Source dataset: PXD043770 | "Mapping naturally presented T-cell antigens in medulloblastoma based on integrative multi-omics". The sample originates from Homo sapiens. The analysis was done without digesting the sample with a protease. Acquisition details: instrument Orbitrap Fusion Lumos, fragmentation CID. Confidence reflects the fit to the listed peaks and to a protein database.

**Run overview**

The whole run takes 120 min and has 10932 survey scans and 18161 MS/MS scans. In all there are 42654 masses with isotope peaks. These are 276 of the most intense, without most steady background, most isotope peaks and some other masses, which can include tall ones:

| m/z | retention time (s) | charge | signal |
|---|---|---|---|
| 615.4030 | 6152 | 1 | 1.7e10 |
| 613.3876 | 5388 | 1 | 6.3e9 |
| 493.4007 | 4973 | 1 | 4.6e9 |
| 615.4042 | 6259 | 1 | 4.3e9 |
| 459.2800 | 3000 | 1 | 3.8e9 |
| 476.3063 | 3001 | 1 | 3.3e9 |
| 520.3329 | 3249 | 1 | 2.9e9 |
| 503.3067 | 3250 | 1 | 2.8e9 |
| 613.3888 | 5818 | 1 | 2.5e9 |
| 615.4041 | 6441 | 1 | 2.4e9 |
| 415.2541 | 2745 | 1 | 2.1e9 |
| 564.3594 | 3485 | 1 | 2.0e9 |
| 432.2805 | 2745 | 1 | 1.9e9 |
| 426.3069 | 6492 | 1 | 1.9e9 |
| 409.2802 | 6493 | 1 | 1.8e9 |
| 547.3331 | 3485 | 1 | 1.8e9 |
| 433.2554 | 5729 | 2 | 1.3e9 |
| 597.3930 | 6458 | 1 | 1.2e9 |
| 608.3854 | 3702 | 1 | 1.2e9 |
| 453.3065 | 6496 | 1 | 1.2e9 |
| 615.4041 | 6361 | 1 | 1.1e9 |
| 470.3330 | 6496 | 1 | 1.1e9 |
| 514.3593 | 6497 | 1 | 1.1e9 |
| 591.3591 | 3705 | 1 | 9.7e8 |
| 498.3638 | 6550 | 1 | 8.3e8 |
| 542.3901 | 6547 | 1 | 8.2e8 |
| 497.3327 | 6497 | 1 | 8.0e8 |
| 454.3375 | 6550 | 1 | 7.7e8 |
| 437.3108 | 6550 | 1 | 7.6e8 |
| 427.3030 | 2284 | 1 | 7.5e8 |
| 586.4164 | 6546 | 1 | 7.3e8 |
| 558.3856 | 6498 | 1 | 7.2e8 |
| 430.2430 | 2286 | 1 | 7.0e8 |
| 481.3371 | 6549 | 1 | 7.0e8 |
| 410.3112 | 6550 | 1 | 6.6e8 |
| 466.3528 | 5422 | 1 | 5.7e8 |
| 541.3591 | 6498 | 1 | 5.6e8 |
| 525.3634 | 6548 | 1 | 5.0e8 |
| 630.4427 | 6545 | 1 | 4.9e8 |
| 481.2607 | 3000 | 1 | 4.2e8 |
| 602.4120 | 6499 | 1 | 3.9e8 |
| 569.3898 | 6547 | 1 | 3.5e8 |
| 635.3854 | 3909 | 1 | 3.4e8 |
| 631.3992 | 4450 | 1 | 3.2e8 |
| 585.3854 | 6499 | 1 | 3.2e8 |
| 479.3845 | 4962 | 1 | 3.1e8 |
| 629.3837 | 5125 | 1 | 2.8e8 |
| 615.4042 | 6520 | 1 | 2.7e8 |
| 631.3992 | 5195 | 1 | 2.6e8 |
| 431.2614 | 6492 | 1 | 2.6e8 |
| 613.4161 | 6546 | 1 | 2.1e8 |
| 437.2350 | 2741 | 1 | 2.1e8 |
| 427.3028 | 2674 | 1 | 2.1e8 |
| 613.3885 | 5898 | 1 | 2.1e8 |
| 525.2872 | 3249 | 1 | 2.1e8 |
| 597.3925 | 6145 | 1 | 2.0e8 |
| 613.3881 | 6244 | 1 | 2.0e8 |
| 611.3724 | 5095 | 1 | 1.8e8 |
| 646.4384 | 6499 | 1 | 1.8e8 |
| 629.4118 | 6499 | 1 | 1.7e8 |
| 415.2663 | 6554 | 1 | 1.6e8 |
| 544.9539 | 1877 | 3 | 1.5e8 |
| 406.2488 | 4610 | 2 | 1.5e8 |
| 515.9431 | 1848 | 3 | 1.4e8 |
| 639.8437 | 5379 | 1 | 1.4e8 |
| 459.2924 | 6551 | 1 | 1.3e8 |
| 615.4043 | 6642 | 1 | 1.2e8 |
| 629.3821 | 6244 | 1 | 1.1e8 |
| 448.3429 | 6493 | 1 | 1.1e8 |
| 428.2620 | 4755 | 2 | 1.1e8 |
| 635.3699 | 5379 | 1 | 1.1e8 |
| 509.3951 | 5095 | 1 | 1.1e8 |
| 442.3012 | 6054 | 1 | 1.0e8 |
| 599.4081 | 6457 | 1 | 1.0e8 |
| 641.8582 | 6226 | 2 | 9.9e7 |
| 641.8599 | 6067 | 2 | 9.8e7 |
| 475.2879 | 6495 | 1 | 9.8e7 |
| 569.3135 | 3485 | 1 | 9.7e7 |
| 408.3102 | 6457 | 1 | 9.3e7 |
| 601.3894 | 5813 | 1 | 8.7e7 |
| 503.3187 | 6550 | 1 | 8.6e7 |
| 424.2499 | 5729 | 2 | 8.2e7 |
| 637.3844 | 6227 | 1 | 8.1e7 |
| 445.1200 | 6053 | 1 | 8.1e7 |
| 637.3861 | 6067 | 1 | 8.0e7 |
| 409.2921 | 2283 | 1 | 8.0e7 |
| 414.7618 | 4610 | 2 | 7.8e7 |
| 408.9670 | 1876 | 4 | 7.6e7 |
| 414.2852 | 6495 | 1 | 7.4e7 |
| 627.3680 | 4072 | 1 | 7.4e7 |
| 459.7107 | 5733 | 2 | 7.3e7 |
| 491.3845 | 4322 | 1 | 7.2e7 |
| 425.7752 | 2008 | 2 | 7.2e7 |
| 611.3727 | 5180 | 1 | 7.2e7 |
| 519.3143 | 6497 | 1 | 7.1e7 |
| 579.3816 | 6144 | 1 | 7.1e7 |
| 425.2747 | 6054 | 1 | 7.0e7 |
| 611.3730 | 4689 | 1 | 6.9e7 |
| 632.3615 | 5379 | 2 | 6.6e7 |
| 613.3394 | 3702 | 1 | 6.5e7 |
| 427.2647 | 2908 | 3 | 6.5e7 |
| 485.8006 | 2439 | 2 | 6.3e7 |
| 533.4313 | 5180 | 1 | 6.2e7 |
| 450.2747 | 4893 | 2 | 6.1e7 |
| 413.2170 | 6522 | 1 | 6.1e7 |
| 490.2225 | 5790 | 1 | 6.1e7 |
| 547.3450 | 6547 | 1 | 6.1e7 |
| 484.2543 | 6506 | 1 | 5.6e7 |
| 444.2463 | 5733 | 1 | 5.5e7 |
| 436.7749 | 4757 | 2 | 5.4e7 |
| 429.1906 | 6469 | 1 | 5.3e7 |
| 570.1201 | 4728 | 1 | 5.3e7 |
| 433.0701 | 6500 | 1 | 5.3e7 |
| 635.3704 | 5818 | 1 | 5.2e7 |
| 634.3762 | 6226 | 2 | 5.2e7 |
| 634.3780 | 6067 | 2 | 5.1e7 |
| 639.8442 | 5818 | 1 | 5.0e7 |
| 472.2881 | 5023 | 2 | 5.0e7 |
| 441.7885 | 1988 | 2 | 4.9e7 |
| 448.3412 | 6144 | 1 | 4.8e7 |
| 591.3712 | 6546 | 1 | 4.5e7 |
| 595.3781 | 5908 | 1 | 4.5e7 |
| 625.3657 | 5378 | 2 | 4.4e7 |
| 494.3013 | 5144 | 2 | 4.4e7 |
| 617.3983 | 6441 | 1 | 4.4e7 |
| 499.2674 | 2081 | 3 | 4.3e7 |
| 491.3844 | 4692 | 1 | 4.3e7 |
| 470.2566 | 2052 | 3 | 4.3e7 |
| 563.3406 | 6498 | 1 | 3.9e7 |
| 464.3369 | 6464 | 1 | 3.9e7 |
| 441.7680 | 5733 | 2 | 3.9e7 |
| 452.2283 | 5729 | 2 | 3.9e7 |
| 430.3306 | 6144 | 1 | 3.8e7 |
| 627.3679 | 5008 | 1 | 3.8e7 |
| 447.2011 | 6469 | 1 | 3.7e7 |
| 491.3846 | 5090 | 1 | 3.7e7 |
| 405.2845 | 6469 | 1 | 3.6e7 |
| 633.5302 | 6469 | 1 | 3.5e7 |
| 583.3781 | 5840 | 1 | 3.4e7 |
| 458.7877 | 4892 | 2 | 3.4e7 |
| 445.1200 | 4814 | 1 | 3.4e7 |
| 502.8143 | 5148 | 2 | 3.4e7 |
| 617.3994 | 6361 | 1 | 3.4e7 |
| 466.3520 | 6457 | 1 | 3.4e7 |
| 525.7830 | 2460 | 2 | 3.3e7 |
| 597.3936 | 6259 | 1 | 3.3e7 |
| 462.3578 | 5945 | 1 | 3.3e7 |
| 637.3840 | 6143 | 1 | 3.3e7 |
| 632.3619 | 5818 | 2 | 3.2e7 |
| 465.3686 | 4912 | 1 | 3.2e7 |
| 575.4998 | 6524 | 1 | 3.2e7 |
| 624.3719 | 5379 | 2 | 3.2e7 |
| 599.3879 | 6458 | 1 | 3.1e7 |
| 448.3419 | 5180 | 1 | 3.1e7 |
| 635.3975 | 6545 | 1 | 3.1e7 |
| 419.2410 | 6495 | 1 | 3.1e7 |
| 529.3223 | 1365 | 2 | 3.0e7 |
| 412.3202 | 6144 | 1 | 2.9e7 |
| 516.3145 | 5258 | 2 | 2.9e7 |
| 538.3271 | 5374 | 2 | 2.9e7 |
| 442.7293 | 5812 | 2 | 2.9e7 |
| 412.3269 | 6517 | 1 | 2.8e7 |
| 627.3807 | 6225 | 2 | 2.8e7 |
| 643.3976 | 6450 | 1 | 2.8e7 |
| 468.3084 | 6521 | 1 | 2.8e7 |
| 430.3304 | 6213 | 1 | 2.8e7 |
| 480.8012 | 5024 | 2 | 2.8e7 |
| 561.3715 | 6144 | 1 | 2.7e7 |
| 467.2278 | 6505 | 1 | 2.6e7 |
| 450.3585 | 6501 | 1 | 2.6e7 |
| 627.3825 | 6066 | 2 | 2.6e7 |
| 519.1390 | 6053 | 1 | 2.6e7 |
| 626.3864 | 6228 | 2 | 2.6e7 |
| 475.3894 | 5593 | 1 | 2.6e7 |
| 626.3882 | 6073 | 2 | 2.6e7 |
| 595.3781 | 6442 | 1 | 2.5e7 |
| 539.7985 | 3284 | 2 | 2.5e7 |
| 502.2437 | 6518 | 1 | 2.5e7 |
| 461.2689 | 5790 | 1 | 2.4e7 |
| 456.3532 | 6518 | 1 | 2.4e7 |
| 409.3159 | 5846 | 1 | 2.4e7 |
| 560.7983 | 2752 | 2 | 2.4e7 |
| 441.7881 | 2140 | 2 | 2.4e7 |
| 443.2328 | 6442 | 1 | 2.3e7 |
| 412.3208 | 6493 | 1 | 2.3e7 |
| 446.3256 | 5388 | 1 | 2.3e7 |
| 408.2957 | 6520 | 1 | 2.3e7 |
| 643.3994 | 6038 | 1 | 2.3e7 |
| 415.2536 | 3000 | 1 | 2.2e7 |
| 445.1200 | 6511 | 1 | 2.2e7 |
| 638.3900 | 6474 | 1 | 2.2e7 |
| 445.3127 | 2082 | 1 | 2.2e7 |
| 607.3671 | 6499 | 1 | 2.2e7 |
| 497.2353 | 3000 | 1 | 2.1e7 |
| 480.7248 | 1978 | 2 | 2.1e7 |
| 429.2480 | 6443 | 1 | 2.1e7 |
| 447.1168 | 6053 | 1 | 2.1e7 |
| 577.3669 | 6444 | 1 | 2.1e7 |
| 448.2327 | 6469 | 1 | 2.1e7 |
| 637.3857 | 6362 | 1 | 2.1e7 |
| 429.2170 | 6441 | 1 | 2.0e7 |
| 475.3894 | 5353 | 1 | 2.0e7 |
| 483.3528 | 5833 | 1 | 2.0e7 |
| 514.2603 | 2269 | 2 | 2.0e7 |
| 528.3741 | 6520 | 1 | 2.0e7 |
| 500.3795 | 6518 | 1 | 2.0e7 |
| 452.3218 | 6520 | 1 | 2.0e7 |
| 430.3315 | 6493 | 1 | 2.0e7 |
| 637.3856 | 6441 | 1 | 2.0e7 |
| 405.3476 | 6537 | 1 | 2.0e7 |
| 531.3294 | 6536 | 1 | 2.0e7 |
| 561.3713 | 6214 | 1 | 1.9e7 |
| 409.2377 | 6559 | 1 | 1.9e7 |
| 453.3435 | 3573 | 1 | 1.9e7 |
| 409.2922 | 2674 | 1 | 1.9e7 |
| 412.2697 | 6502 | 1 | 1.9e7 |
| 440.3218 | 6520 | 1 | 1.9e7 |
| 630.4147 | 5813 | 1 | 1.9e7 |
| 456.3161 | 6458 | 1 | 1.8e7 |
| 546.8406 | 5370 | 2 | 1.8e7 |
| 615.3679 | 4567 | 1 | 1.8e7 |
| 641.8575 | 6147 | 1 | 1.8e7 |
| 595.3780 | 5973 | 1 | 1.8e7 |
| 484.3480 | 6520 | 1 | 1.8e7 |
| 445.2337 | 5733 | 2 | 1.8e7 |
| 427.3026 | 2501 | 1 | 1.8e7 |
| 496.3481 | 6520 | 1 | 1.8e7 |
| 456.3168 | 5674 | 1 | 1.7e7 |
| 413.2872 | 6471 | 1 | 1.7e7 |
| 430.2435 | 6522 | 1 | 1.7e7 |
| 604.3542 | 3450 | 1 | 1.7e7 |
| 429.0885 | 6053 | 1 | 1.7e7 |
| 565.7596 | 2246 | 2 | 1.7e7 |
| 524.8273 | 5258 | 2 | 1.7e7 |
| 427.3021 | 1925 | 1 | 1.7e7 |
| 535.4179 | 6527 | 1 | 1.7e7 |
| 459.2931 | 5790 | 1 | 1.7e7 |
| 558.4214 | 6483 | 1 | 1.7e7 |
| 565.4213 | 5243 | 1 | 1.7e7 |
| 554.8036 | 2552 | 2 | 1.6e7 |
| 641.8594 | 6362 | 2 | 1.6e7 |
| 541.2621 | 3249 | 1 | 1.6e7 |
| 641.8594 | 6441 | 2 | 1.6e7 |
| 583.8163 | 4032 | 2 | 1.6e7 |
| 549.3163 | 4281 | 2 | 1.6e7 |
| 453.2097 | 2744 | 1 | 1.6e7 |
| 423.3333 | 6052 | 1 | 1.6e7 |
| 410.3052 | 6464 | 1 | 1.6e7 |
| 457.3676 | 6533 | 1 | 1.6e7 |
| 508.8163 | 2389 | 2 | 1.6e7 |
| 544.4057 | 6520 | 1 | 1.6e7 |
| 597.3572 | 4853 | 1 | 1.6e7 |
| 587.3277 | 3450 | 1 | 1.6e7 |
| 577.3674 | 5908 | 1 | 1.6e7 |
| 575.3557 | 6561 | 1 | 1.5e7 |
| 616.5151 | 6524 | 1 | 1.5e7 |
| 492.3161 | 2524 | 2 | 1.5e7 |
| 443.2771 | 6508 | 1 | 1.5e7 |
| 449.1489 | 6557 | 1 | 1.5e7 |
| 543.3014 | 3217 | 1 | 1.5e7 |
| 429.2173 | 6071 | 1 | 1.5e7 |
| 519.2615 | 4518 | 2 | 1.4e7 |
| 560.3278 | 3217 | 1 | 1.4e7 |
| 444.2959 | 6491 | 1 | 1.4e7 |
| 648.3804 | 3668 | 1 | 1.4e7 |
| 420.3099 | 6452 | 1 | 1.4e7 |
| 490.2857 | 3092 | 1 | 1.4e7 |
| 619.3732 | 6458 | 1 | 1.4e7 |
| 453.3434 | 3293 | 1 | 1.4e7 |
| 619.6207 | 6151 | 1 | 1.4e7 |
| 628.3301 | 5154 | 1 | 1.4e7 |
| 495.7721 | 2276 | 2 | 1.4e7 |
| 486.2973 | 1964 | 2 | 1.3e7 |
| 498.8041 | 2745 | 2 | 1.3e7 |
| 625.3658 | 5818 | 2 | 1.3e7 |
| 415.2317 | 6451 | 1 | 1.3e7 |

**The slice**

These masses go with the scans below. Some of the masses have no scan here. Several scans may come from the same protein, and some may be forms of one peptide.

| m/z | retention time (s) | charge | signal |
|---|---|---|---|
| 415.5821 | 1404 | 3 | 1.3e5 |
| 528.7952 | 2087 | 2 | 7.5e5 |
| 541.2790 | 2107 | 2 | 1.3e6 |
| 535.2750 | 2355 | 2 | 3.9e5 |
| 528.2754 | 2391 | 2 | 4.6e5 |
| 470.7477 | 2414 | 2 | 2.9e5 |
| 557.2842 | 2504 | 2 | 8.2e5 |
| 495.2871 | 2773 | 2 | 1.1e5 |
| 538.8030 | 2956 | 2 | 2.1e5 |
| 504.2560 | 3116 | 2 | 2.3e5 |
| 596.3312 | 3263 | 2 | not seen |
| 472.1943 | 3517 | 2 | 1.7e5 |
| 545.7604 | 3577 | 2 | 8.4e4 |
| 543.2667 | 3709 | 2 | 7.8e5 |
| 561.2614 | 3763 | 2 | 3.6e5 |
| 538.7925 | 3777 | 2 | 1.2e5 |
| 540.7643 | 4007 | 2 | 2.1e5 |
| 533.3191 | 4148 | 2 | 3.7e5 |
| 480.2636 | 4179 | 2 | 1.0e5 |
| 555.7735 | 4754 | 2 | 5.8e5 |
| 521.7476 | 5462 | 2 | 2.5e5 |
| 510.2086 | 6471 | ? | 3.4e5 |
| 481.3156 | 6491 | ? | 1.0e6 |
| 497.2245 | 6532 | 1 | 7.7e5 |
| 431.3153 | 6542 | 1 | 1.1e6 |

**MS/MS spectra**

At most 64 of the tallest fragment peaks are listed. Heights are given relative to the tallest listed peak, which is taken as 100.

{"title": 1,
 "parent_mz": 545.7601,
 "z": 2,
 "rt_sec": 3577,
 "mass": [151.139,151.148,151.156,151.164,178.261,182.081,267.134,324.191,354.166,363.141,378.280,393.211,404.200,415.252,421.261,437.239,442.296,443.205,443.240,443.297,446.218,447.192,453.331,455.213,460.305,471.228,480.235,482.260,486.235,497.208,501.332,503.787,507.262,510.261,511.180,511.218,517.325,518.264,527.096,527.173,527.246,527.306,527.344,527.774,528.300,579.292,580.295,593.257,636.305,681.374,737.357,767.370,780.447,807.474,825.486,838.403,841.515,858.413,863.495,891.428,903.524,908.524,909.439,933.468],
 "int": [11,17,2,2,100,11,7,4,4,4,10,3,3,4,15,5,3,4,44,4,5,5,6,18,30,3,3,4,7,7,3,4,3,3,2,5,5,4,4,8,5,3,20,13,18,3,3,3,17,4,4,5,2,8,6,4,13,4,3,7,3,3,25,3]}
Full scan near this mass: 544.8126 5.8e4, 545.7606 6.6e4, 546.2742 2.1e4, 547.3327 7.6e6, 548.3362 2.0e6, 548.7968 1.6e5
Peptide: FLM[Oxidation]VETTAY
Assignment confidence: near certain
Fragment matches: 182.081 is y1 +Y | 354.166 is y3 +TA | 455.213 is y4 +T | 507.262 is b4 | 636.305 is b5 +E | 737.357 is b6 +T | 838.403 is b7 +T | 909.439 is b8 +A | 891.428 is b8-H2O

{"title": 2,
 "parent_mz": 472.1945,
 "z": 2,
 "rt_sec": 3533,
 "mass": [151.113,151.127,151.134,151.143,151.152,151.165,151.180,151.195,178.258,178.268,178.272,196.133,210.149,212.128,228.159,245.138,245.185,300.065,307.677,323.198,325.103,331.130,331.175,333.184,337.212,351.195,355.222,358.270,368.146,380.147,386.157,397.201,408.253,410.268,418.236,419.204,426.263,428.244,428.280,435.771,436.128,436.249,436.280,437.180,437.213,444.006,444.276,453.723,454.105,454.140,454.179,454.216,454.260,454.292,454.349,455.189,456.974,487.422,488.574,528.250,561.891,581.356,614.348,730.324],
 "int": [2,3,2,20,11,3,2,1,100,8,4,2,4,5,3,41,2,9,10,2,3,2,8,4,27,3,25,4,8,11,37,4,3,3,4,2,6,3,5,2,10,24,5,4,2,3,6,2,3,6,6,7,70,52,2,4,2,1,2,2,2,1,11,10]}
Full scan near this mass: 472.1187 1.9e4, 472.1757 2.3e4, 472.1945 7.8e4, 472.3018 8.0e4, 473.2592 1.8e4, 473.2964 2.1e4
Peptide: unknown

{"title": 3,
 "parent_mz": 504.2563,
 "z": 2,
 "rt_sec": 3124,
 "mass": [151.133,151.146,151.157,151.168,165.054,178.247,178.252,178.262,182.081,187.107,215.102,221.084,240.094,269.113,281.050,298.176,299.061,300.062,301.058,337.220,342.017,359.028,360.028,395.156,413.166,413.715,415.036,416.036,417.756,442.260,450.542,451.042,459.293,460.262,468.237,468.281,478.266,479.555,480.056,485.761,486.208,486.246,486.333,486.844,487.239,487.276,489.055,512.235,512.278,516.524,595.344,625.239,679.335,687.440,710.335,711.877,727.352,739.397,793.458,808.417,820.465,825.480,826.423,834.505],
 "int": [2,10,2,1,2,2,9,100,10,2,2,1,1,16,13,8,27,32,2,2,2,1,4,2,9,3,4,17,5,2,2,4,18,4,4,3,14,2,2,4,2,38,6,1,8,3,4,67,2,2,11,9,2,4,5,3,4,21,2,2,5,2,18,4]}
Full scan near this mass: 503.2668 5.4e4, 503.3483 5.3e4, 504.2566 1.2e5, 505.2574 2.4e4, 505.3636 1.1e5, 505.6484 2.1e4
Peptide: SPLPTVGSSY
Assignment confidence: near certain
Fragment matches: 182.081 is y1 +Y | 269.113 is y2 +S | 413.166 is y4 +GS | 512.235 is y5 +V | 710.335 is y7 +PT | 298.176 is b3 +SPL | 595.344 is b6 +PTV | 739.397 is b8 +GS | 826.423 is b9 +S | 395.156 is y4-H2O | 478.266 is b5-H2O | 808.417 is b9-H2O

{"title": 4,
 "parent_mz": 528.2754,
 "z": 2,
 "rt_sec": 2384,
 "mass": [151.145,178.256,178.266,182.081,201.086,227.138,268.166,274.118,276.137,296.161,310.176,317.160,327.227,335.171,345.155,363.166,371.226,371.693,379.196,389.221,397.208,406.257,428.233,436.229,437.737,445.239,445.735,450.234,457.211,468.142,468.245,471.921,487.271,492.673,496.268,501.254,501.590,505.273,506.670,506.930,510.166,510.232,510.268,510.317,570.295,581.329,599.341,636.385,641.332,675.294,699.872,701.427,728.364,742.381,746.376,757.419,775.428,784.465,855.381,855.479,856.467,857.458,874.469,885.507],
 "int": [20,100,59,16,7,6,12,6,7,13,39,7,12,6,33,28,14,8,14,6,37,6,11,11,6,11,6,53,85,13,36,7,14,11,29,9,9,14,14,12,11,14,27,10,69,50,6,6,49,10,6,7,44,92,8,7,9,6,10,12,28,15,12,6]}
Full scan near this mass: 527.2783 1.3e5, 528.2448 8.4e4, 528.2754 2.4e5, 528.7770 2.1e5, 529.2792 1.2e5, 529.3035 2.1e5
Peptide: EAITAIM[Oxidation]KY
Assignment confidence: near certain
Fragment matches: 182.081 is y1 +Y | 310.176 is y2 +K | 457.211 is y3 +M[Oxidation] | 570.295 is y4 +I | 641.332 is y5 +A | 742.381 is y6 +T | 371.693 is y6(2+) | 428.233 is y7(2+) +I | 201.086 is b2 +EA | 599.341 is b6 | 746.376 is b7 +M[Oxidation] | 874.469 is b8 +K | 437.737 is b8(2+) | 296.161 is b3-H2O | 397.208 is b4-H2O | 468.245 is b5-H2O | 581.329 is b6-H2O | 728.364 is b7-H2O | 856.467 is b8-H2O | 276.137 is internal-M[Oxidation]K | 389.221 is internal-IM[Oxidation]K

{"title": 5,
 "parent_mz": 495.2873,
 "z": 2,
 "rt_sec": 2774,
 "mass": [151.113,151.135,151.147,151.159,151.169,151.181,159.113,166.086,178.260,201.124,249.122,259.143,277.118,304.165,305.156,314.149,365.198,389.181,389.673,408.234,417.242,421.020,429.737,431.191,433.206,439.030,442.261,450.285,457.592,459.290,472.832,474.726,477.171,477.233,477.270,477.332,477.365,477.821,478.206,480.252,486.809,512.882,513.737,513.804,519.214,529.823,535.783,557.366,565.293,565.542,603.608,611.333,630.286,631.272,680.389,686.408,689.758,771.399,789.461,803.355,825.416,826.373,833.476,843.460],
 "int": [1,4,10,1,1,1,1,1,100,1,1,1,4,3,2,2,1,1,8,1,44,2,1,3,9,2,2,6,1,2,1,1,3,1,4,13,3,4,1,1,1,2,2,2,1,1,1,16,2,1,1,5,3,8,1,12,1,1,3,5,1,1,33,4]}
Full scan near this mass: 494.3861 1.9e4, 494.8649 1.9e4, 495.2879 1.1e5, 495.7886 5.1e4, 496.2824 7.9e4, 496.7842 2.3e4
Peptide: GVFEPTIVK
Assignment confidence: near certain
Fragment matches: 557.366 is y5 | 686.408 is y6 +E | 833.476 is y7 +F | 417.242 is y7(2+) | 304.165 is b3 +GVF | 433.206 is b4 +E | 843.460 is b8 | 408.234 is y7-H2O(2+)

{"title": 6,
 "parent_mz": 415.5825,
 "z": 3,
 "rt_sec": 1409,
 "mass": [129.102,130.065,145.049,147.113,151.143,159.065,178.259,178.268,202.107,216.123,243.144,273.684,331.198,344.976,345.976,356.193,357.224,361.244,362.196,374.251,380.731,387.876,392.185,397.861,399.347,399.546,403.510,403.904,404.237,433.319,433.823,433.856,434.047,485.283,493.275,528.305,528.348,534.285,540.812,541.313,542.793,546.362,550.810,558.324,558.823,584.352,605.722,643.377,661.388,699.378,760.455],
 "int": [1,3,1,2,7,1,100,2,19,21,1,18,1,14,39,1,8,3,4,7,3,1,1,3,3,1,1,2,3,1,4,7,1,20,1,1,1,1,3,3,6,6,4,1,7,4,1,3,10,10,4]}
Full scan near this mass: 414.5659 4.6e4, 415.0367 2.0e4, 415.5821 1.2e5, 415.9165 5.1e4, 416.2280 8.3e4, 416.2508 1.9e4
Peptide: RSIQVDGKTIK
Assignment confidence: near certain
Fragment matches: 147.113 is y1 +K | 361.244 is y3 +TI | 546.362 is y5 +GK | 273.684 is y5(2+) | 661.388 is y6 +D | 331.198 is y6(2+) | 760.455 is y7 +V | 380.731 is y7(2+) | 357.224 is b3 +RSI | 485.283 is b4 +Q | 243.144 is b4(2+) | 584.352 is b5 +V | 699.378 is b6 +D | 493.275 is b9(2+) +GKT | 129.102 is y1-H2O | 528.348 is y5-H2O | 643.377 is y6-H2O | 540.812 is b10-H2O(2+) | 541.313 is b10-H2O(2+) 13C

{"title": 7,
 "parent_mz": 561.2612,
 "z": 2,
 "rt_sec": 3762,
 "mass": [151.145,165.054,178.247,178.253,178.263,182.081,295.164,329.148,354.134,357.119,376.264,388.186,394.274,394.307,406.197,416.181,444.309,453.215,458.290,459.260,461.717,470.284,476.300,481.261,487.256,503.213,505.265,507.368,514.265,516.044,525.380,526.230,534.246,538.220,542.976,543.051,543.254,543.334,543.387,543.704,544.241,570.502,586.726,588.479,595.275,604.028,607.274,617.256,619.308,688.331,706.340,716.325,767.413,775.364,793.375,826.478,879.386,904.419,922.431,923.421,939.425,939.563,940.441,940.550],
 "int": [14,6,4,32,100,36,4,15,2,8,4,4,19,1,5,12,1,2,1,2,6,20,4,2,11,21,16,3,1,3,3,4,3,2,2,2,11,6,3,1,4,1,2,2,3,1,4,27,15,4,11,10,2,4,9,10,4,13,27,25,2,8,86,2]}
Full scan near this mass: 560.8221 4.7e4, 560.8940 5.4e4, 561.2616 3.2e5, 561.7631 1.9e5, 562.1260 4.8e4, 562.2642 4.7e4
Peptide: EIYVNSSFY
Assignment confidence: near certain
Fragment matches: 182.081 is y1 +Y | 329.148 is y2 +F | 416.181 is y3 +S | 503.213 is y4 +S | 617.256 is y5 +N | 716.325 is y6 +V | 879.386 is y7 +Y | 406.197 is b3 +EIY | 505.265 is b4 +V | 619.308 is b5 +N | 706.340 is b6 +S | 793.375 is b7 +S | 940.441 is b8 +F | 388.186 is b3-H2O | 487.256 is b4-H2O | 688.331 is b6-H2O | 775.364 is b7-H2O | 922.431 is b8-H2O | 923.421 is b8-NH3

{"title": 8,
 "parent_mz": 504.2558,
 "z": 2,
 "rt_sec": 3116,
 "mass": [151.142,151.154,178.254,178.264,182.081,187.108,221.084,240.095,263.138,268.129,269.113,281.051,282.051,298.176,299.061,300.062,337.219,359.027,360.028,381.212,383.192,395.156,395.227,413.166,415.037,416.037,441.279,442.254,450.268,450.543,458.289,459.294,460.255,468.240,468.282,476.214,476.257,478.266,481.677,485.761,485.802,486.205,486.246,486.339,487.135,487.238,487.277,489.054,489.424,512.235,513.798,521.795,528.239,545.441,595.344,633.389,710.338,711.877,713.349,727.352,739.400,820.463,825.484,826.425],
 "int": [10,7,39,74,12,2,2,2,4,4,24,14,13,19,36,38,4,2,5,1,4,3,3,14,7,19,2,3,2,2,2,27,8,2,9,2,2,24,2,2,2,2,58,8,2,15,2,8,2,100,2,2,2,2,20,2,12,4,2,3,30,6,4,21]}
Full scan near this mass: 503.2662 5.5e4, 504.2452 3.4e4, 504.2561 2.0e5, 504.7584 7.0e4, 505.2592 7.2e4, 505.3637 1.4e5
Same precursor as scan 3 and at about the same time. The peaks in common include that scan's b6, b8, b9, y1, y2, y4, y5 and y7.
Peptide: SPLPTVGSSY
Assignment confidence: near certain
Fragment matches: 182.081 is y1 +Y | 269.113 is y2 +S | 413.166 is y4 +GS | 512.235 is y5 +V | 710.338 is y7 +PT | 298.176 is b3 +SPL | 395.227 is b4 +P | 595.344 is b6 +TV | 739.400 is b8 +GS | 826.425 is b9 +S | 395.156 is y4-H2O | 478.266 is b5-H2O

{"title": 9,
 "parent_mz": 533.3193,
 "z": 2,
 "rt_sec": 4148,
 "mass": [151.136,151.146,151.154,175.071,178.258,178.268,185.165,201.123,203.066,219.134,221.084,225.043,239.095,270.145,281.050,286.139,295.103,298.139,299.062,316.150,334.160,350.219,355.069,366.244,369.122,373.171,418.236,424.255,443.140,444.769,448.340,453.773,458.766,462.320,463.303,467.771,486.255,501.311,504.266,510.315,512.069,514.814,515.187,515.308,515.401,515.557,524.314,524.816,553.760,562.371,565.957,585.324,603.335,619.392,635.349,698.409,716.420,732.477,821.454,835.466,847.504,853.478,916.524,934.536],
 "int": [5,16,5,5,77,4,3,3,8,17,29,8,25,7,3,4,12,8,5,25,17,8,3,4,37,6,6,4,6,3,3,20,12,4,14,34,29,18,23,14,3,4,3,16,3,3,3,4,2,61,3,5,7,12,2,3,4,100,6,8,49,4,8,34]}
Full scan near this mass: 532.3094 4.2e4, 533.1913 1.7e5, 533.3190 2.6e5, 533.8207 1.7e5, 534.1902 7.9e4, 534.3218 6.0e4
Peptide: VLHLVGLDSL
Assignment confidence: near certain
Fragment matches: 219.134 is y2 +SL | 334.160 is y3 +D | 504.266 is y5 +GL | 603.335 is y6 +V | 716.420 is y7 +L | 853.478 is y8 +H | 350.219 is b3 +VLH | 463.303 is b4 +L | 562.371 is b5 +V | 619.392 is b6 +G | 732.477 is b7 +L | 847.504 is b8 +D | 424.255 is b8(2+) | 934.536 is b9 +S | 467.771 is b9(2+) | 201.123 is y2-H2O | 316.150 is y3-H2O | 486.255 is y5-H2O | 585.324 is y6-H2O | 698.409 is y7-H2O | 835.466 is y8-H2O | 418.236 is y8-H2O(2+) | 916.524 is b9-H2O | 458.766 is b9-H2O(2+) | 185.165 is a2 | 524.314 is precursor-H2O(2+) | 175.071 is internal-DS-CO | 203.066 is internal-DS | 286.139 is internal-GLD | 373.171 is internal-GLDS | 524.816 is precursor-H2O(2+) 13C

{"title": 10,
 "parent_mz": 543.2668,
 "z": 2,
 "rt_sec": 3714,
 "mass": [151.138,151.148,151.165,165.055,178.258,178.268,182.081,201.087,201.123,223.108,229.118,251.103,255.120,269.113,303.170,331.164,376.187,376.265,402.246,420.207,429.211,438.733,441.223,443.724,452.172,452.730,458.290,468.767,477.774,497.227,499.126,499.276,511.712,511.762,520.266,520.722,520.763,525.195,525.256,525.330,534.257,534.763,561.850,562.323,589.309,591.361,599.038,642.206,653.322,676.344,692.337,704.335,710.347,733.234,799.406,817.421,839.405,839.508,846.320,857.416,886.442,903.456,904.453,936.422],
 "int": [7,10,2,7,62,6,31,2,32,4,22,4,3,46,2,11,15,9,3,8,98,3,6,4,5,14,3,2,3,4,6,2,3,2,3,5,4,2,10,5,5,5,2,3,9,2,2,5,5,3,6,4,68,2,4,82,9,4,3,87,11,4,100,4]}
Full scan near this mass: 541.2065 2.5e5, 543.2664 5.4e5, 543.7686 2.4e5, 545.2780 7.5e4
Peptide: DLFGRDLSY
Assignment confidence: near certain
Fragment matches: 182.081 is y1 +Y | 269.113 is y2 +S | 497.227 is y4 +DL | 653.322 is y5 +R | 710.347 is y6 +G | 857.416 is y7 +F | 429.211 is y7(2+) | 229.118 is b2 +DL | 376.187 is b3 +F | 589.309 is b5 +GR | 704.335 is b6 +D | 817.421 is b7 +L | 904.453 is b8 +S | 452.730 is b8(2+) | 251.103 is y2-H2O | 692.337 is y6-H2O | 839.405 is y7-H2O | 420.207 is y7-H2O(2+) | 799.406 is b7-H2O | 886.442 is b8-H2O | 443.724 is b8-H2O(2+) | 201.123 is a2 | 676.344 is a6 | 534.257 is precursor-H2O(2+) | 534.763 is precursor-H2O(2+) 13C

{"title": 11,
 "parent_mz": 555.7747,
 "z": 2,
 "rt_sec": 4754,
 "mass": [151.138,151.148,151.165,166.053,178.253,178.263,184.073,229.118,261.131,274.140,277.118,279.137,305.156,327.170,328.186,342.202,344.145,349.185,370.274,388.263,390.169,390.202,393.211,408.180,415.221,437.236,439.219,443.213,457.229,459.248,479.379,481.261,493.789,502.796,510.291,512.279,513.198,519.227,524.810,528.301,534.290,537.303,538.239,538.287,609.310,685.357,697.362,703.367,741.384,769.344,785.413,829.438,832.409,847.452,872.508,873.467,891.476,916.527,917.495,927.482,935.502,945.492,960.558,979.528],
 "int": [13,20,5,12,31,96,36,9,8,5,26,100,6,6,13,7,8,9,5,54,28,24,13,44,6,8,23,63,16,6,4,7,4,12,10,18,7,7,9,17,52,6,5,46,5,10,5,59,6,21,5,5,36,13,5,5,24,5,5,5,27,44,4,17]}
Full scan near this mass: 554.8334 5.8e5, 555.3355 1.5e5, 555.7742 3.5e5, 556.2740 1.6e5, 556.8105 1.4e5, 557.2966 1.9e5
Peptide: EVIDVFEIM[Oxidation]
Assignment confidence: near certain
Fragment matches: 166.053 is y1 +M[Oxidation] | 279.137 is y2 +I | 408.180 is y3 +E | 769.344 is y6 +DVF | 229.118 is b2 +EV | 342.202 is b3 +I | 457.229 is b4 +D | 703.367 is b6 +VF | 832.409 is b7 +E | 945.492 is b8 +I | 390.169 is y3-H2O | 439.219 is b4-H2O | 538.287 is b5-H2O | 685.357 is b6-H2O | 927.482 is b8-H2O | 917.495 is a8 | 328.186 is internal-VID | 390.202 is internal-FEI

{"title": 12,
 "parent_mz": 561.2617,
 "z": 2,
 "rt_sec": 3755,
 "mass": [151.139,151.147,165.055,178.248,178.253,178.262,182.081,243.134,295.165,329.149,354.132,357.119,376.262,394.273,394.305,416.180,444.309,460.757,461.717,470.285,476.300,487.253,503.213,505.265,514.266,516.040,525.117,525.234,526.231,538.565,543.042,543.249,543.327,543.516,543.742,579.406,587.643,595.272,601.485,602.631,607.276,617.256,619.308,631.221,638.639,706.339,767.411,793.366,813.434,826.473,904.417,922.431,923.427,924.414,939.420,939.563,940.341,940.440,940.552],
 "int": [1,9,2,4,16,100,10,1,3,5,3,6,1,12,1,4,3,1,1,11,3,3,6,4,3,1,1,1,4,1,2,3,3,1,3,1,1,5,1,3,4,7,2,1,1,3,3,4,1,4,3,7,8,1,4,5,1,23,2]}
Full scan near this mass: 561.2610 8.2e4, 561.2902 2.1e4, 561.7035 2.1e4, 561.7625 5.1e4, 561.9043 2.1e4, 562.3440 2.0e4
Same precursor as scan 7 and at about the same time. Recurring here: scan 7's b6, b7, b8, y1, y2, y3, y4 and y5.
Peptide: EIYVNSSFY
Assignment confidence: near certain
Fragment matches: 182.081 is y1 +Y | 329.149 is y2 +F | 416.180 is y3 +S | 503.213 is y4 +S | 617.256 is y5 +N | 243.134 is b2 +EI | 505.265 is b4 +YV | 619.308 is b5 +N | 706.339 is b6 +S | 793.366 is b7 +S | 940.440 is b8 +F | 487.253 is b4-H2O | 922.431 is b8-H2O | 923.427 is b8-H2O 13C

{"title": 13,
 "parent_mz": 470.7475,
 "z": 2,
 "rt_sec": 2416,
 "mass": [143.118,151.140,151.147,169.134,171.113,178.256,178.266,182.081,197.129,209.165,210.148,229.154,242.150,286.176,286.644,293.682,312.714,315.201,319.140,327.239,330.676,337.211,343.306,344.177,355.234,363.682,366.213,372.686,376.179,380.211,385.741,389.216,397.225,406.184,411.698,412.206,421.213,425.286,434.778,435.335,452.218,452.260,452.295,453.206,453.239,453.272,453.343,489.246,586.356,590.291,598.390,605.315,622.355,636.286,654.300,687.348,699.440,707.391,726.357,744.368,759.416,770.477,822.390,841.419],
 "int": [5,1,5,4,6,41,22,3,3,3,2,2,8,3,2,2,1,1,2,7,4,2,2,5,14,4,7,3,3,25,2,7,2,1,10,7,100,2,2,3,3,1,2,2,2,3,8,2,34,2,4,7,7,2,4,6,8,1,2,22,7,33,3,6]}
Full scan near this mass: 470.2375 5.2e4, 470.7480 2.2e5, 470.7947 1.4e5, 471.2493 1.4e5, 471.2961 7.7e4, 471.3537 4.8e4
Peptide: VPGPTGLHY
Assignment confidence: near certain
Fragment matches: 182.081 is y1 +Y | 319.140 is y2 +H | 489.246 is y4 +GL | 590.291 is y5 +T | 687.348 is y6 +P | 344.177 is y6(2+) | 744.368 is y7 +G | 372.686 is y7(2+) | 841.419 is y8 +P | 421.213 is y8(2+) | 197.129 is b2 +VP | 622.355 is b7 | 759.416 is b8 +H | 380.211 is b8(2+) | 286.644 is y5-H2O(2+) | 726.357 is y7-H2O | 363.682 is y7-H2O(2+) | 412.206 is y8-H2O(2+) | 169.134 is a2
Apparently also in the isolation window: AVALPLQTK [z=2] - 171.113 is b2 | 242.150 is b3 | 355.234 is b4 | 586.356 is y5 | 699.440 is y6 | 770.477 is y7

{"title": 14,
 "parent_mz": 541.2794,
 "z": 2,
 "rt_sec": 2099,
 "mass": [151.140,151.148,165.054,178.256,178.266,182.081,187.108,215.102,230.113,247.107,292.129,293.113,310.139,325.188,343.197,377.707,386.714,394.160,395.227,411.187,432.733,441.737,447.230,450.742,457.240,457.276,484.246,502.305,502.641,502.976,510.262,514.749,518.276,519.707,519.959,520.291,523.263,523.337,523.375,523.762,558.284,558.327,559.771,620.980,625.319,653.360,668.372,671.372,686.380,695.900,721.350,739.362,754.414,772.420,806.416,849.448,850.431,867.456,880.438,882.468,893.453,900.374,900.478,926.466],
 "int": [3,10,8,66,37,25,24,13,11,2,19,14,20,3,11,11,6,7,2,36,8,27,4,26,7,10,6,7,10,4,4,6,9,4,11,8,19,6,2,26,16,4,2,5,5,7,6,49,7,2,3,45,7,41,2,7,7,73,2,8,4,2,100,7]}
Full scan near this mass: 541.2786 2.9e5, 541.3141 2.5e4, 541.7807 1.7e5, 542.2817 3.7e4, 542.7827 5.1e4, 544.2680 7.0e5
Peptide: DVKGGTLTQY
Assignment confidence: near certain
Fragment matches: 182.081 is y1 +Y | 310.139 is y2 +Q | 411.187 is y3 +T | 625.319 is y5 +TL | 739.362 is y7 +GG | 867.456 is y8 +K | 215.102 is b2 +DV | 343.197 is b3 +K | 457.240 is b5 +GG | 558.284 is b6 +T | 671.372 is b7 +L | 772.420 is b8 +T | 386.714 is b8(2+) | 900.478 is b9 +Q | 450.742 is b9(2+) | 292.129 is y2-H2O | 293.113 is y2-NH3 | 394.160 is y3-NH3 | 721.350 is y7-H2O | 849.448 is y8-H2O | 850.431 is y8-NH3 | 325.188 is b3-H2O | 653.360 is b7-H2O | 754.414 is b8-H2O | 377.707 is b8-H2O(2+) | 882.468 is b9-H2O | 441.737 is b9-H2O(2+) | 187.108 is a2 | 230.113 is internal-TQ

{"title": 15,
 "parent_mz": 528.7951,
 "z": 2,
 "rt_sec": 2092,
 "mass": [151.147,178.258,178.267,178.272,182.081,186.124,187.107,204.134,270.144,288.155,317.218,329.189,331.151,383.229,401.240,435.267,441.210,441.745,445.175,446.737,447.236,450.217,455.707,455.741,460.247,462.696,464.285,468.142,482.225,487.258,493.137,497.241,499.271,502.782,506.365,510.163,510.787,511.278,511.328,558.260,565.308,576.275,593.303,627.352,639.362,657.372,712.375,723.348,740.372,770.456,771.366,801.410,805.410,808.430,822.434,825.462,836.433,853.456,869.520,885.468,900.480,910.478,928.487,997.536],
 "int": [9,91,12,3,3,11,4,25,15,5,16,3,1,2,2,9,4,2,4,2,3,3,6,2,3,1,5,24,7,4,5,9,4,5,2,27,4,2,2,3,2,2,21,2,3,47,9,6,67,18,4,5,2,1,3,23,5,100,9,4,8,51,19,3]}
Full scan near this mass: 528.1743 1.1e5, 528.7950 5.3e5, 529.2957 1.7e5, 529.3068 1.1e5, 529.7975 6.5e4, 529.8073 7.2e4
Peptide: RVSSYFLGK
Assignment confidence: near certain
Fragment matches: 204.134 is y2 +GK | 317.218 is y3 +L | 464.285 is y4 +F | 627.352 is y5 +Y | 801.410 is y7 +SS | 900.480 is y8 +V | 593.303 is b5 | 740.372 is b6 +F | 853.456 is b7 +L | 910.478 is b8 +G | 455.741 is b8(2+) | 186.124 is y2-H2O | 187.107 is y2-NH3 | 576.275 is b5-NH3 | 723.348 is b6-NH3 | 836.433 is b7-NH3 | 446.737 is b8-H2O(2+) | 565.308 is a5 | 712.375 is a6 | 825.462 is a7

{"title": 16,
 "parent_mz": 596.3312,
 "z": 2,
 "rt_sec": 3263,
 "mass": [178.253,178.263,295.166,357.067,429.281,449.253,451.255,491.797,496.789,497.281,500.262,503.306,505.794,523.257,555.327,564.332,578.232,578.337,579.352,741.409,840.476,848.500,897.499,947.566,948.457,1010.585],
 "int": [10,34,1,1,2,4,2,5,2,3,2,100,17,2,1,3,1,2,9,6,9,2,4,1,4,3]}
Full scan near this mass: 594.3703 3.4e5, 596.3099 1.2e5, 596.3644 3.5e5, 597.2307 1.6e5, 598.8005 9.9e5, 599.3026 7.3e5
Peptide: M[Oxidation]PVRLQVGLY
Assignment confidence: near certain
Fragment matches: 295.166 is y2 +LY | 451.255 is y4 +VG | 848.500 is y7 +RLQ | 947.566 is y8 +V | 500.262 is b4 | 741.409 is b6 +LQ | 840.476 is b7 +V | 897.499 is b8 +G | 449.253 is b8(2+) | 1010.585 is b9 +L | 505.794 is b9(2+) | 496.789 is b9-H2O(2+) | 497.281 is b9-NH3(2+) | 564.332 is precursor-CH4SO(2+)

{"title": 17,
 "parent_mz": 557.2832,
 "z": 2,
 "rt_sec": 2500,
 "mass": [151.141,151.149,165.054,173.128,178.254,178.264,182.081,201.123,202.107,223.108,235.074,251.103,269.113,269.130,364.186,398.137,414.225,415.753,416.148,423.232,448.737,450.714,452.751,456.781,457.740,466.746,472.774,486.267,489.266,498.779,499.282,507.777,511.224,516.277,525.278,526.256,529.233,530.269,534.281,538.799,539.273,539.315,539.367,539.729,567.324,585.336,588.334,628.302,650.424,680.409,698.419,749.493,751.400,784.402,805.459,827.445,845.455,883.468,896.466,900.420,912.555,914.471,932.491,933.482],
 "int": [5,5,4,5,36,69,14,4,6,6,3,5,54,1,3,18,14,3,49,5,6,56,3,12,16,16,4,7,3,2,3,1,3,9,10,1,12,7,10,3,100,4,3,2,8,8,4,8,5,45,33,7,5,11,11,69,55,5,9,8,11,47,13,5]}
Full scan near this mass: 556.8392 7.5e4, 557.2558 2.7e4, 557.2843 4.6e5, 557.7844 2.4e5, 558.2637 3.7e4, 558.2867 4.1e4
Peptide: ETVRVLM[Oxidation]SY
Assignment confidence: near certain
Fragment matches: 182.081 is y1 +Y | 269.113 is y2 +S | 416.148 is y3 +M[Oxidation] | 529.233 is y4 +L | 628.302 is y5 +V | 784.402 is y6 +R | 883.468 is y7 +V | 486.267 is b4 | 585.336 is b5 +V | 698.419 is b6 +L | 845.455 is b7 +M[Oxidation] | 423.232 is b7(2+) | 932.491 is b8 +S | 466.746 is b8(2+) | 251.103 is y2-H2O | 398.137 is y3-H2O | 511.224 is y4-H2O | 567.324 is b5-H2O | 680.409 is b6-H2O | 827.445 is b7-H2O | 414.225 is b7-H2O(2+) | 914.471 is b8-H2O | 457.740 is b8-H2O(2+) | 173.128 is internal-TV-CO | 201.123 is internal-TV | 235.074 is internal-M[Oxidation]S

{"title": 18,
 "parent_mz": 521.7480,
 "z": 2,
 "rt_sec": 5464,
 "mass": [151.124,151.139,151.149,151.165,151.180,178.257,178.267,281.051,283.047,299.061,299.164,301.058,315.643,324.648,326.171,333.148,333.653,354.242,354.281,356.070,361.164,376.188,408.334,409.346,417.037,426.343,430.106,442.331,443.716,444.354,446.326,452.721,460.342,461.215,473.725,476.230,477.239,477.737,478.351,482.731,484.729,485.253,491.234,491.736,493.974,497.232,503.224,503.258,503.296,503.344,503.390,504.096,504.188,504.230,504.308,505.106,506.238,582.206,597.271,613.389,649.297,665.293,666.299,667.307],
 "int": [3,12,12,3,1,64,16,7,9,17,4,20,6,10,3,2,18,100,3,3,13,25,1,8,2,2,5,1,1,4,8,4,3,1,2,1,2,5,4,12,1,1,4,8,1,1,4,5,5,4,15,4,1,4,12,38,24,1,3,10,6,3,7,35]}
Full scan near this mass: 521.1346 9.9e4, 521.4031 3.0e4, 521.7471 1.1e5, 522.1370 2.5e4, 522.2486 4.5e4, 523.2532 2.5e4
Peptide: no peptide assigned

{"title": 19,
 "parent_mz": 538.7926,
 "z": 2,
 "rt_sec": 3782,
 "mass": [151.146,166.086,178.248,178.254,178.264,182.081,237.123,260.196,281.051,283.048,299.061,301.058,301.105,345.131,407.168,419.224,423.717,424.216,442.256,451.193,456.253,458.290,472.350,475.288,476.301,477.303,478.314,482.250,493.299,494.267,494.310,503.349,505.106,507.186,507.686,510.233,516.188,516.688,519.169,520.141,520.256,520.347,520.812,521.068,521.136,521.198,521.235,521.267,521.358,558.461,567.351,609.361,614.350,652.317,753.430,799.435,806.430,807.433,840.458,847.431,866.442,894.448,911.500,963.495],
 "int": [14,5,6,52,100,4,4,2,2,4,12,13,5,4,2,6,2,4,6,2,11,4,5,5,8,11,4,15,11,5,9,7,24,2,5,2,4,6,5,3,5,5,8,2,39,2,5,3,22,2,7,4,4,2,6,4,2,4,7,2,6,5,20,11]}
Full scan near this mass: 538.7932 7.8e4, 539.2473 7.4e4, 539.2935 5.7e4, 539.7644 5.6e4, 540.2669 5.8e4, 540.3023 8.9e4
Peptide: IPKVEWSAF
Assignment confidence: near certain
Fragment matches: 166.086 is y1 +F | 237.123 is y2 +A | 510.233 is y4 +WS | 866.442 is y7 +KVE | 963.495 is y8 +P | 482.250 is y8(2+) | 567.351 is b5 | 753.430 is b6 +W | 840.458 is b7 +S | 911.500 is b8 +A | 456.253 is b8(2+)

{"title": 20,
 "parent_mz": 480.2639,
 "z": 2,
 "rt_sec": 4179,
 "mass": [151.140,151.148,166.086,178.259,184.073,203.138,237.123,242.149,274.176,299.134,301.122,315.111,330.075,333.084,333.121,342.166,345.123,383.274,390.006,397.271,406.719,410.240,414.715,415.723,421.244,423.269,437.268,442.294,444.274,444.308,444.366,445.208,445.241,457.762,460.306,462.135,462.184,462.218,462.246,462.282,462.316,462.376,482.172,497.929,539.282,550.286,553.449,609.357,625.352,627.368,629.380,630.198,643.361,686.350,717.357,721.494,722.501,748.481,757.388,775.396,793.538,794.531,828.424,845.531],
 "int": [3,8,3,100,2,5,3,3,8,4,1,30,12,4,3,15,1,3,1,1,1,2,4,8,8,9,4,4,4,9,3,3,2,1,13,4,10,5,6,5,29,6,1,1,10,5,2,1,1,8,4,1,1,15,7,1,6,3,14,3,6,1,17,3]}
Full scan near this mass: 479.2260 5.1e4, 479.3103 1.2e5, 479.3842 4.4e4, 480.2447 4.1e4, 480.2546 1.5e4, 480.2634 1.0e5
Peptide: ALPQEFAAL
Assignment confidence: near certain
Fragment matches: 203.138 is y2 +AL | 274.176 is y3 +A | 421.244 is y4 +F | 550.286 is y5 +E | 775.396 is y7 +PQ | 410.240 is b4 | 539.282 is b5 +E | 686.350 is b6 +F | 757.388 is b7 +A | 828.424 is b8 +A

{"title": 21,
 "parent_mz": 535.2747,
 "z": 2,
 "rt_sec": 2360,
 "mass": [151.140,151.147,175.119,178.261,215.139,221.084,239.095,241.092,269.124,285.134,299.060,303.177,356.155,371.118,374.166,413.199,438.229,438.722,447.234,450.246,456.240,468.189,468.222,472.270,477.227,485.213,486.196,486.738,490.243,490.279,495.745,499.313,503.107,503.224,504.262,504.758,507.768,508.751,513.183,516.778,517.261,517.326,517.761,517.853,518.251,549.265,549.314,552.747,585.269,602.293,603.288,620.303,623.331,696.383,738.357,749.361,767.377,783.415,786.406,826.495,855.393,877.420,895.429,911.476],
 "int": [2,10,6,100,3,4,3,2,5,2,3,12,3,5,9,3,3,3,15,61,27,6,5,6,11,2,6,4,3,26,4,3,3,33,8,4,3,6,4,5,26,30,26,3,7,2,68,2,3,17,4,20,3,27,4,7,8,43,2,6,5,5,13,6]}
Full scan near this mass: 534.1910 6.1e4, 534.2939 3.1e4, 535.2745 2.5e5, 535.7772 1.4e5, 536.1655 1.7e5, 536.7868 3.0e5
Peptide: GTQSFVFQR
Assignment confidence: near certain
Fragment matches: 175.119 is y1 +R | 303.177 is y2 +Q | 450.246 is y3 +F | 549.314 is y4 +V | 696.383 is y5 +F | 783.415 is y6 +S | 911.476 is y7 +Q | 456.240 is y7(2+) | 374.166 is b4 | 620.303 is b6 +FV | 767.377 is b7 +F | 895.429 is b8 +Q | 447.234 is y7-H2O(2+) | 269.124 is b3-H2O | 356.155 is b4-H2O | 503.224 is b5-H2O | 602.293 is b6-H2O | 749.361 is b7-H2O | 877.420 is b8-H2O

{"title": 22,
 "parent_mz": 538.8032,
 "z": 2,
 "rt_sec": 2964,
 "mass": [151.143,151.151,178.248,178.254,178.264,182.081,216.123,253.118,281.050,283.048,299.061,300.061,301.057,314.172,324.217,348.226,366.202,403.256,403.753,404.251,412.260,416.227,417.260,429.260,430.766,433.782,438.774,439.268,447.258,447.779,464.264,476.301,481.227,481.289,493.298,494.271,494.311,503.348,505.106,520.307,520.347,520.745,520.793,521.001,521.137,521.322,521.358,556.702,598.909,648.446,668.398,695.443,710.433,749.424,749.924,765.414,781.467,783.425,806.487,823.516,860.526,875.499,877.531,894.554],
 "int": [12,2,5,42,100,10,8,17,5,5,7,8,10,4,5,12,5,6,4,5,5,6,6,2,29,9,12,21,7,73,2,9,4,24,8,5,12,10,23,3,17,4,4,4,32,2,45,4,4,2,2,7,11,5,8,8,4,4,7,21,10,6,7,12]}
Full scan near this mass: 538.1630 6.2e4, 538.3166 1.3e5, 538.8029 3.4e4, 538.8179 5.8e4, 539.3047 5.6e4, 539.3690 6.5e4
Peptide: DTPDKLLKF
Assignment confidence: very likely
Fragment matches: 520.347 is y4 | 648.446 is y5 +K | 860.526 is y7 +PD | 430.766 is y7(2+) | 481.289 is y8(2+) +T | 783.425 is b7 | 765.414 is b7-H2O | 447.258 is b8-H2O(2+)

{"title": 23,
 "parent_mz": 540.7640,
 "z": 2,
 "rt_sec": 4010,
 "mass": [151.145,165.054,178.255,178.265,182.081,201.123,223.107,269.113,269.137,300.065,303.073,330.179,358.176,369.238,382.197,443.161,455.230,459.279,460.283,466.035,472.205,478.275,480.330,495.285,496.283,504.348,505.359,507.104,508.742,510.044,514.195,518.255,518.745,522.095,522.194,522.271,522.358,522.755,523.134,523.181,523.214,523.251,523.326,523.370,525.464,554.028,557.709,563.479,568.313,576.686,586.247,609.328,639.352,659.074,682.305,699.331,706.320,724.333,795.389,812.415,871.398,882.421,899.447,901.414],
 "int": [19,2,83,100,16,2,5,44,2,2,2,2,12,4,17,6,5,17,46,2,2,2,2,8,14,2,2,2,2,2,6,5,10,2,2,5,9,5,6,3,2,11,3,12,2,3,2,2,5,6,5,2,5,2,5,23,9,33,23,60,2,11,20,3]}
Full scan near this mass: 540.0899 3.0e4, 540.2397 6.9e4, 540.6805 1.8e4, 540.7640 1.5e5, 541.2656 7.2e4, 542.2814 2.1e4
Peptide: DLNENLISY
Assignment confidence: near certain
Fragment matches: 182.081 is y1 +Y | 269.113 is y2 +S | 382.197 is y3 +I | 495.285 is y4 +L | 609.328 is y5 +N | 472.205 is b4 | 586.247 is b5 +N | 699.331 is b6 +L | 812.415 is b7 +I | 899.447 is b8 +S | 682.305 is b6-NH3 | 795.389 is b7-NH3 | 882.421 is b8-NH3 | 201.123 is a2

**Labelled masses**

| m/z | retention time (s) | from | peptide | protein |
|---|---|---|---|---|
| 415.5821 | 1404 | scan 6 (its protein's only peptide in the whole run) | RSIQVDGKTIK | RAB11A (or a close relative) (rests on one peptide) |
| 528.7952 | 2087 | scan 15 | RVSSYFLGK | ABCG2 |
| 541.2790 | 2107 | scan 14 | DVKGGTLTQY | UGP2 |
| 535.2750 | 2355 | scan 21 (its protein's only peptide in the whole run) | GTQSFVFQR | SIGMAR1 (rests on one peptide) |
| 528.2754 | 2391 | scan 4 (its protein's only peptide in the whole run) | EAITAIM[Oxidation]KY | ZNF638 (rests on one peptide) |
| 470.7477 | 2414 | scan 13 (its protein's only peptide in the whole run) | VPGPTGLHY | ZMIZ2 (rests on one peptide) |
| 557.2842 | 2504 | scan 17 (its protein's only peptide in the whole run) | ETVRVLM[Oxidation]SY | MMP25 (rests on one peptide) |
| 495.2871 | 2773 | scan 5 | GVFEPTIVK | TCP1 |
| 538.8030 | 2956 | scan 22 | DTPDKLLKF | FREM2 |
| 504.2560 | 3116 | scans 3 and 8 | SPLPTVGSSY | TNS1 |
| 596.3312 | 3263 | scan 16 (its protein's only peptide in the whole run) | M[Oxidation]PVRLQVGLY | CHST15 (rests on one peptide) |
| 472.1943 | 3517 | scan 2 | no label | - |
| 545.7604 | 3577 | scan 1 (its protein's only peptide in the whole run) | FLM[Oxidation]VETTAY | ZNFX1 (rests on one peptide) |
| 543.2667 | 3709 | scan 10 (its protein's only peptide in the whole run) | DLFGRDLSY | HNRNPF (rests on one peptide) |
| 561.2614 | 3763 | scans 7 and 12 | EIYVNSSFY | ABCG2 |
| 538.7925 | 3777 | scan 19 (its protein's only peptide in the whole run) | IPKVEWSAF | TRMT112 (rests on one peptide) |
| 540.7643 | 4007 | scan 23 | DLNENLISY | FREM2 |
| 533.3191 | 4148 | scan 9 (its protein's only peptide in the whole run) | VLHLVGLDSL | MIR9-1HG (rests on one peptide) |
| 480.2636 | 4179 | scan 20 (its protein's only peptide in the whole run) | ALPQEFAAL | PPFIA3 (or a close relative) (rests on one peptide) |
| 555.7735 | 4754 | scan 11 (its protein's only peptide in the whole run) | EVIDVFEIM[Oxidation] | PRORP (rests on one peptide) |
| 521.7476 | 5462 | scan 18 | no label | - |
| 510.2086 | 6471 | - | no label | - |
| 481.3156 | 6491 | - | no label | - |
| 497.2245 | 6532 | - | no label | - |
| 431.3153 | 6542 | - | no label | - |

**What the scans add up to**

- Scans 7, 12 and 15: 2 peptides of Broad substrate specificity ATP-binding cassette transporter ABCG2 (ABCG2, Q9UNQ0). These scans cover residues 334-342 and 465-473 of its 655 residues.
- Scans 22 and 23: 2 peptides of FRAS1-related extracellular matrix protein 2 (FREM2, Q5SZK8). These scans cover residues 1562-1570 and 1596-1604 of its 3169 residues.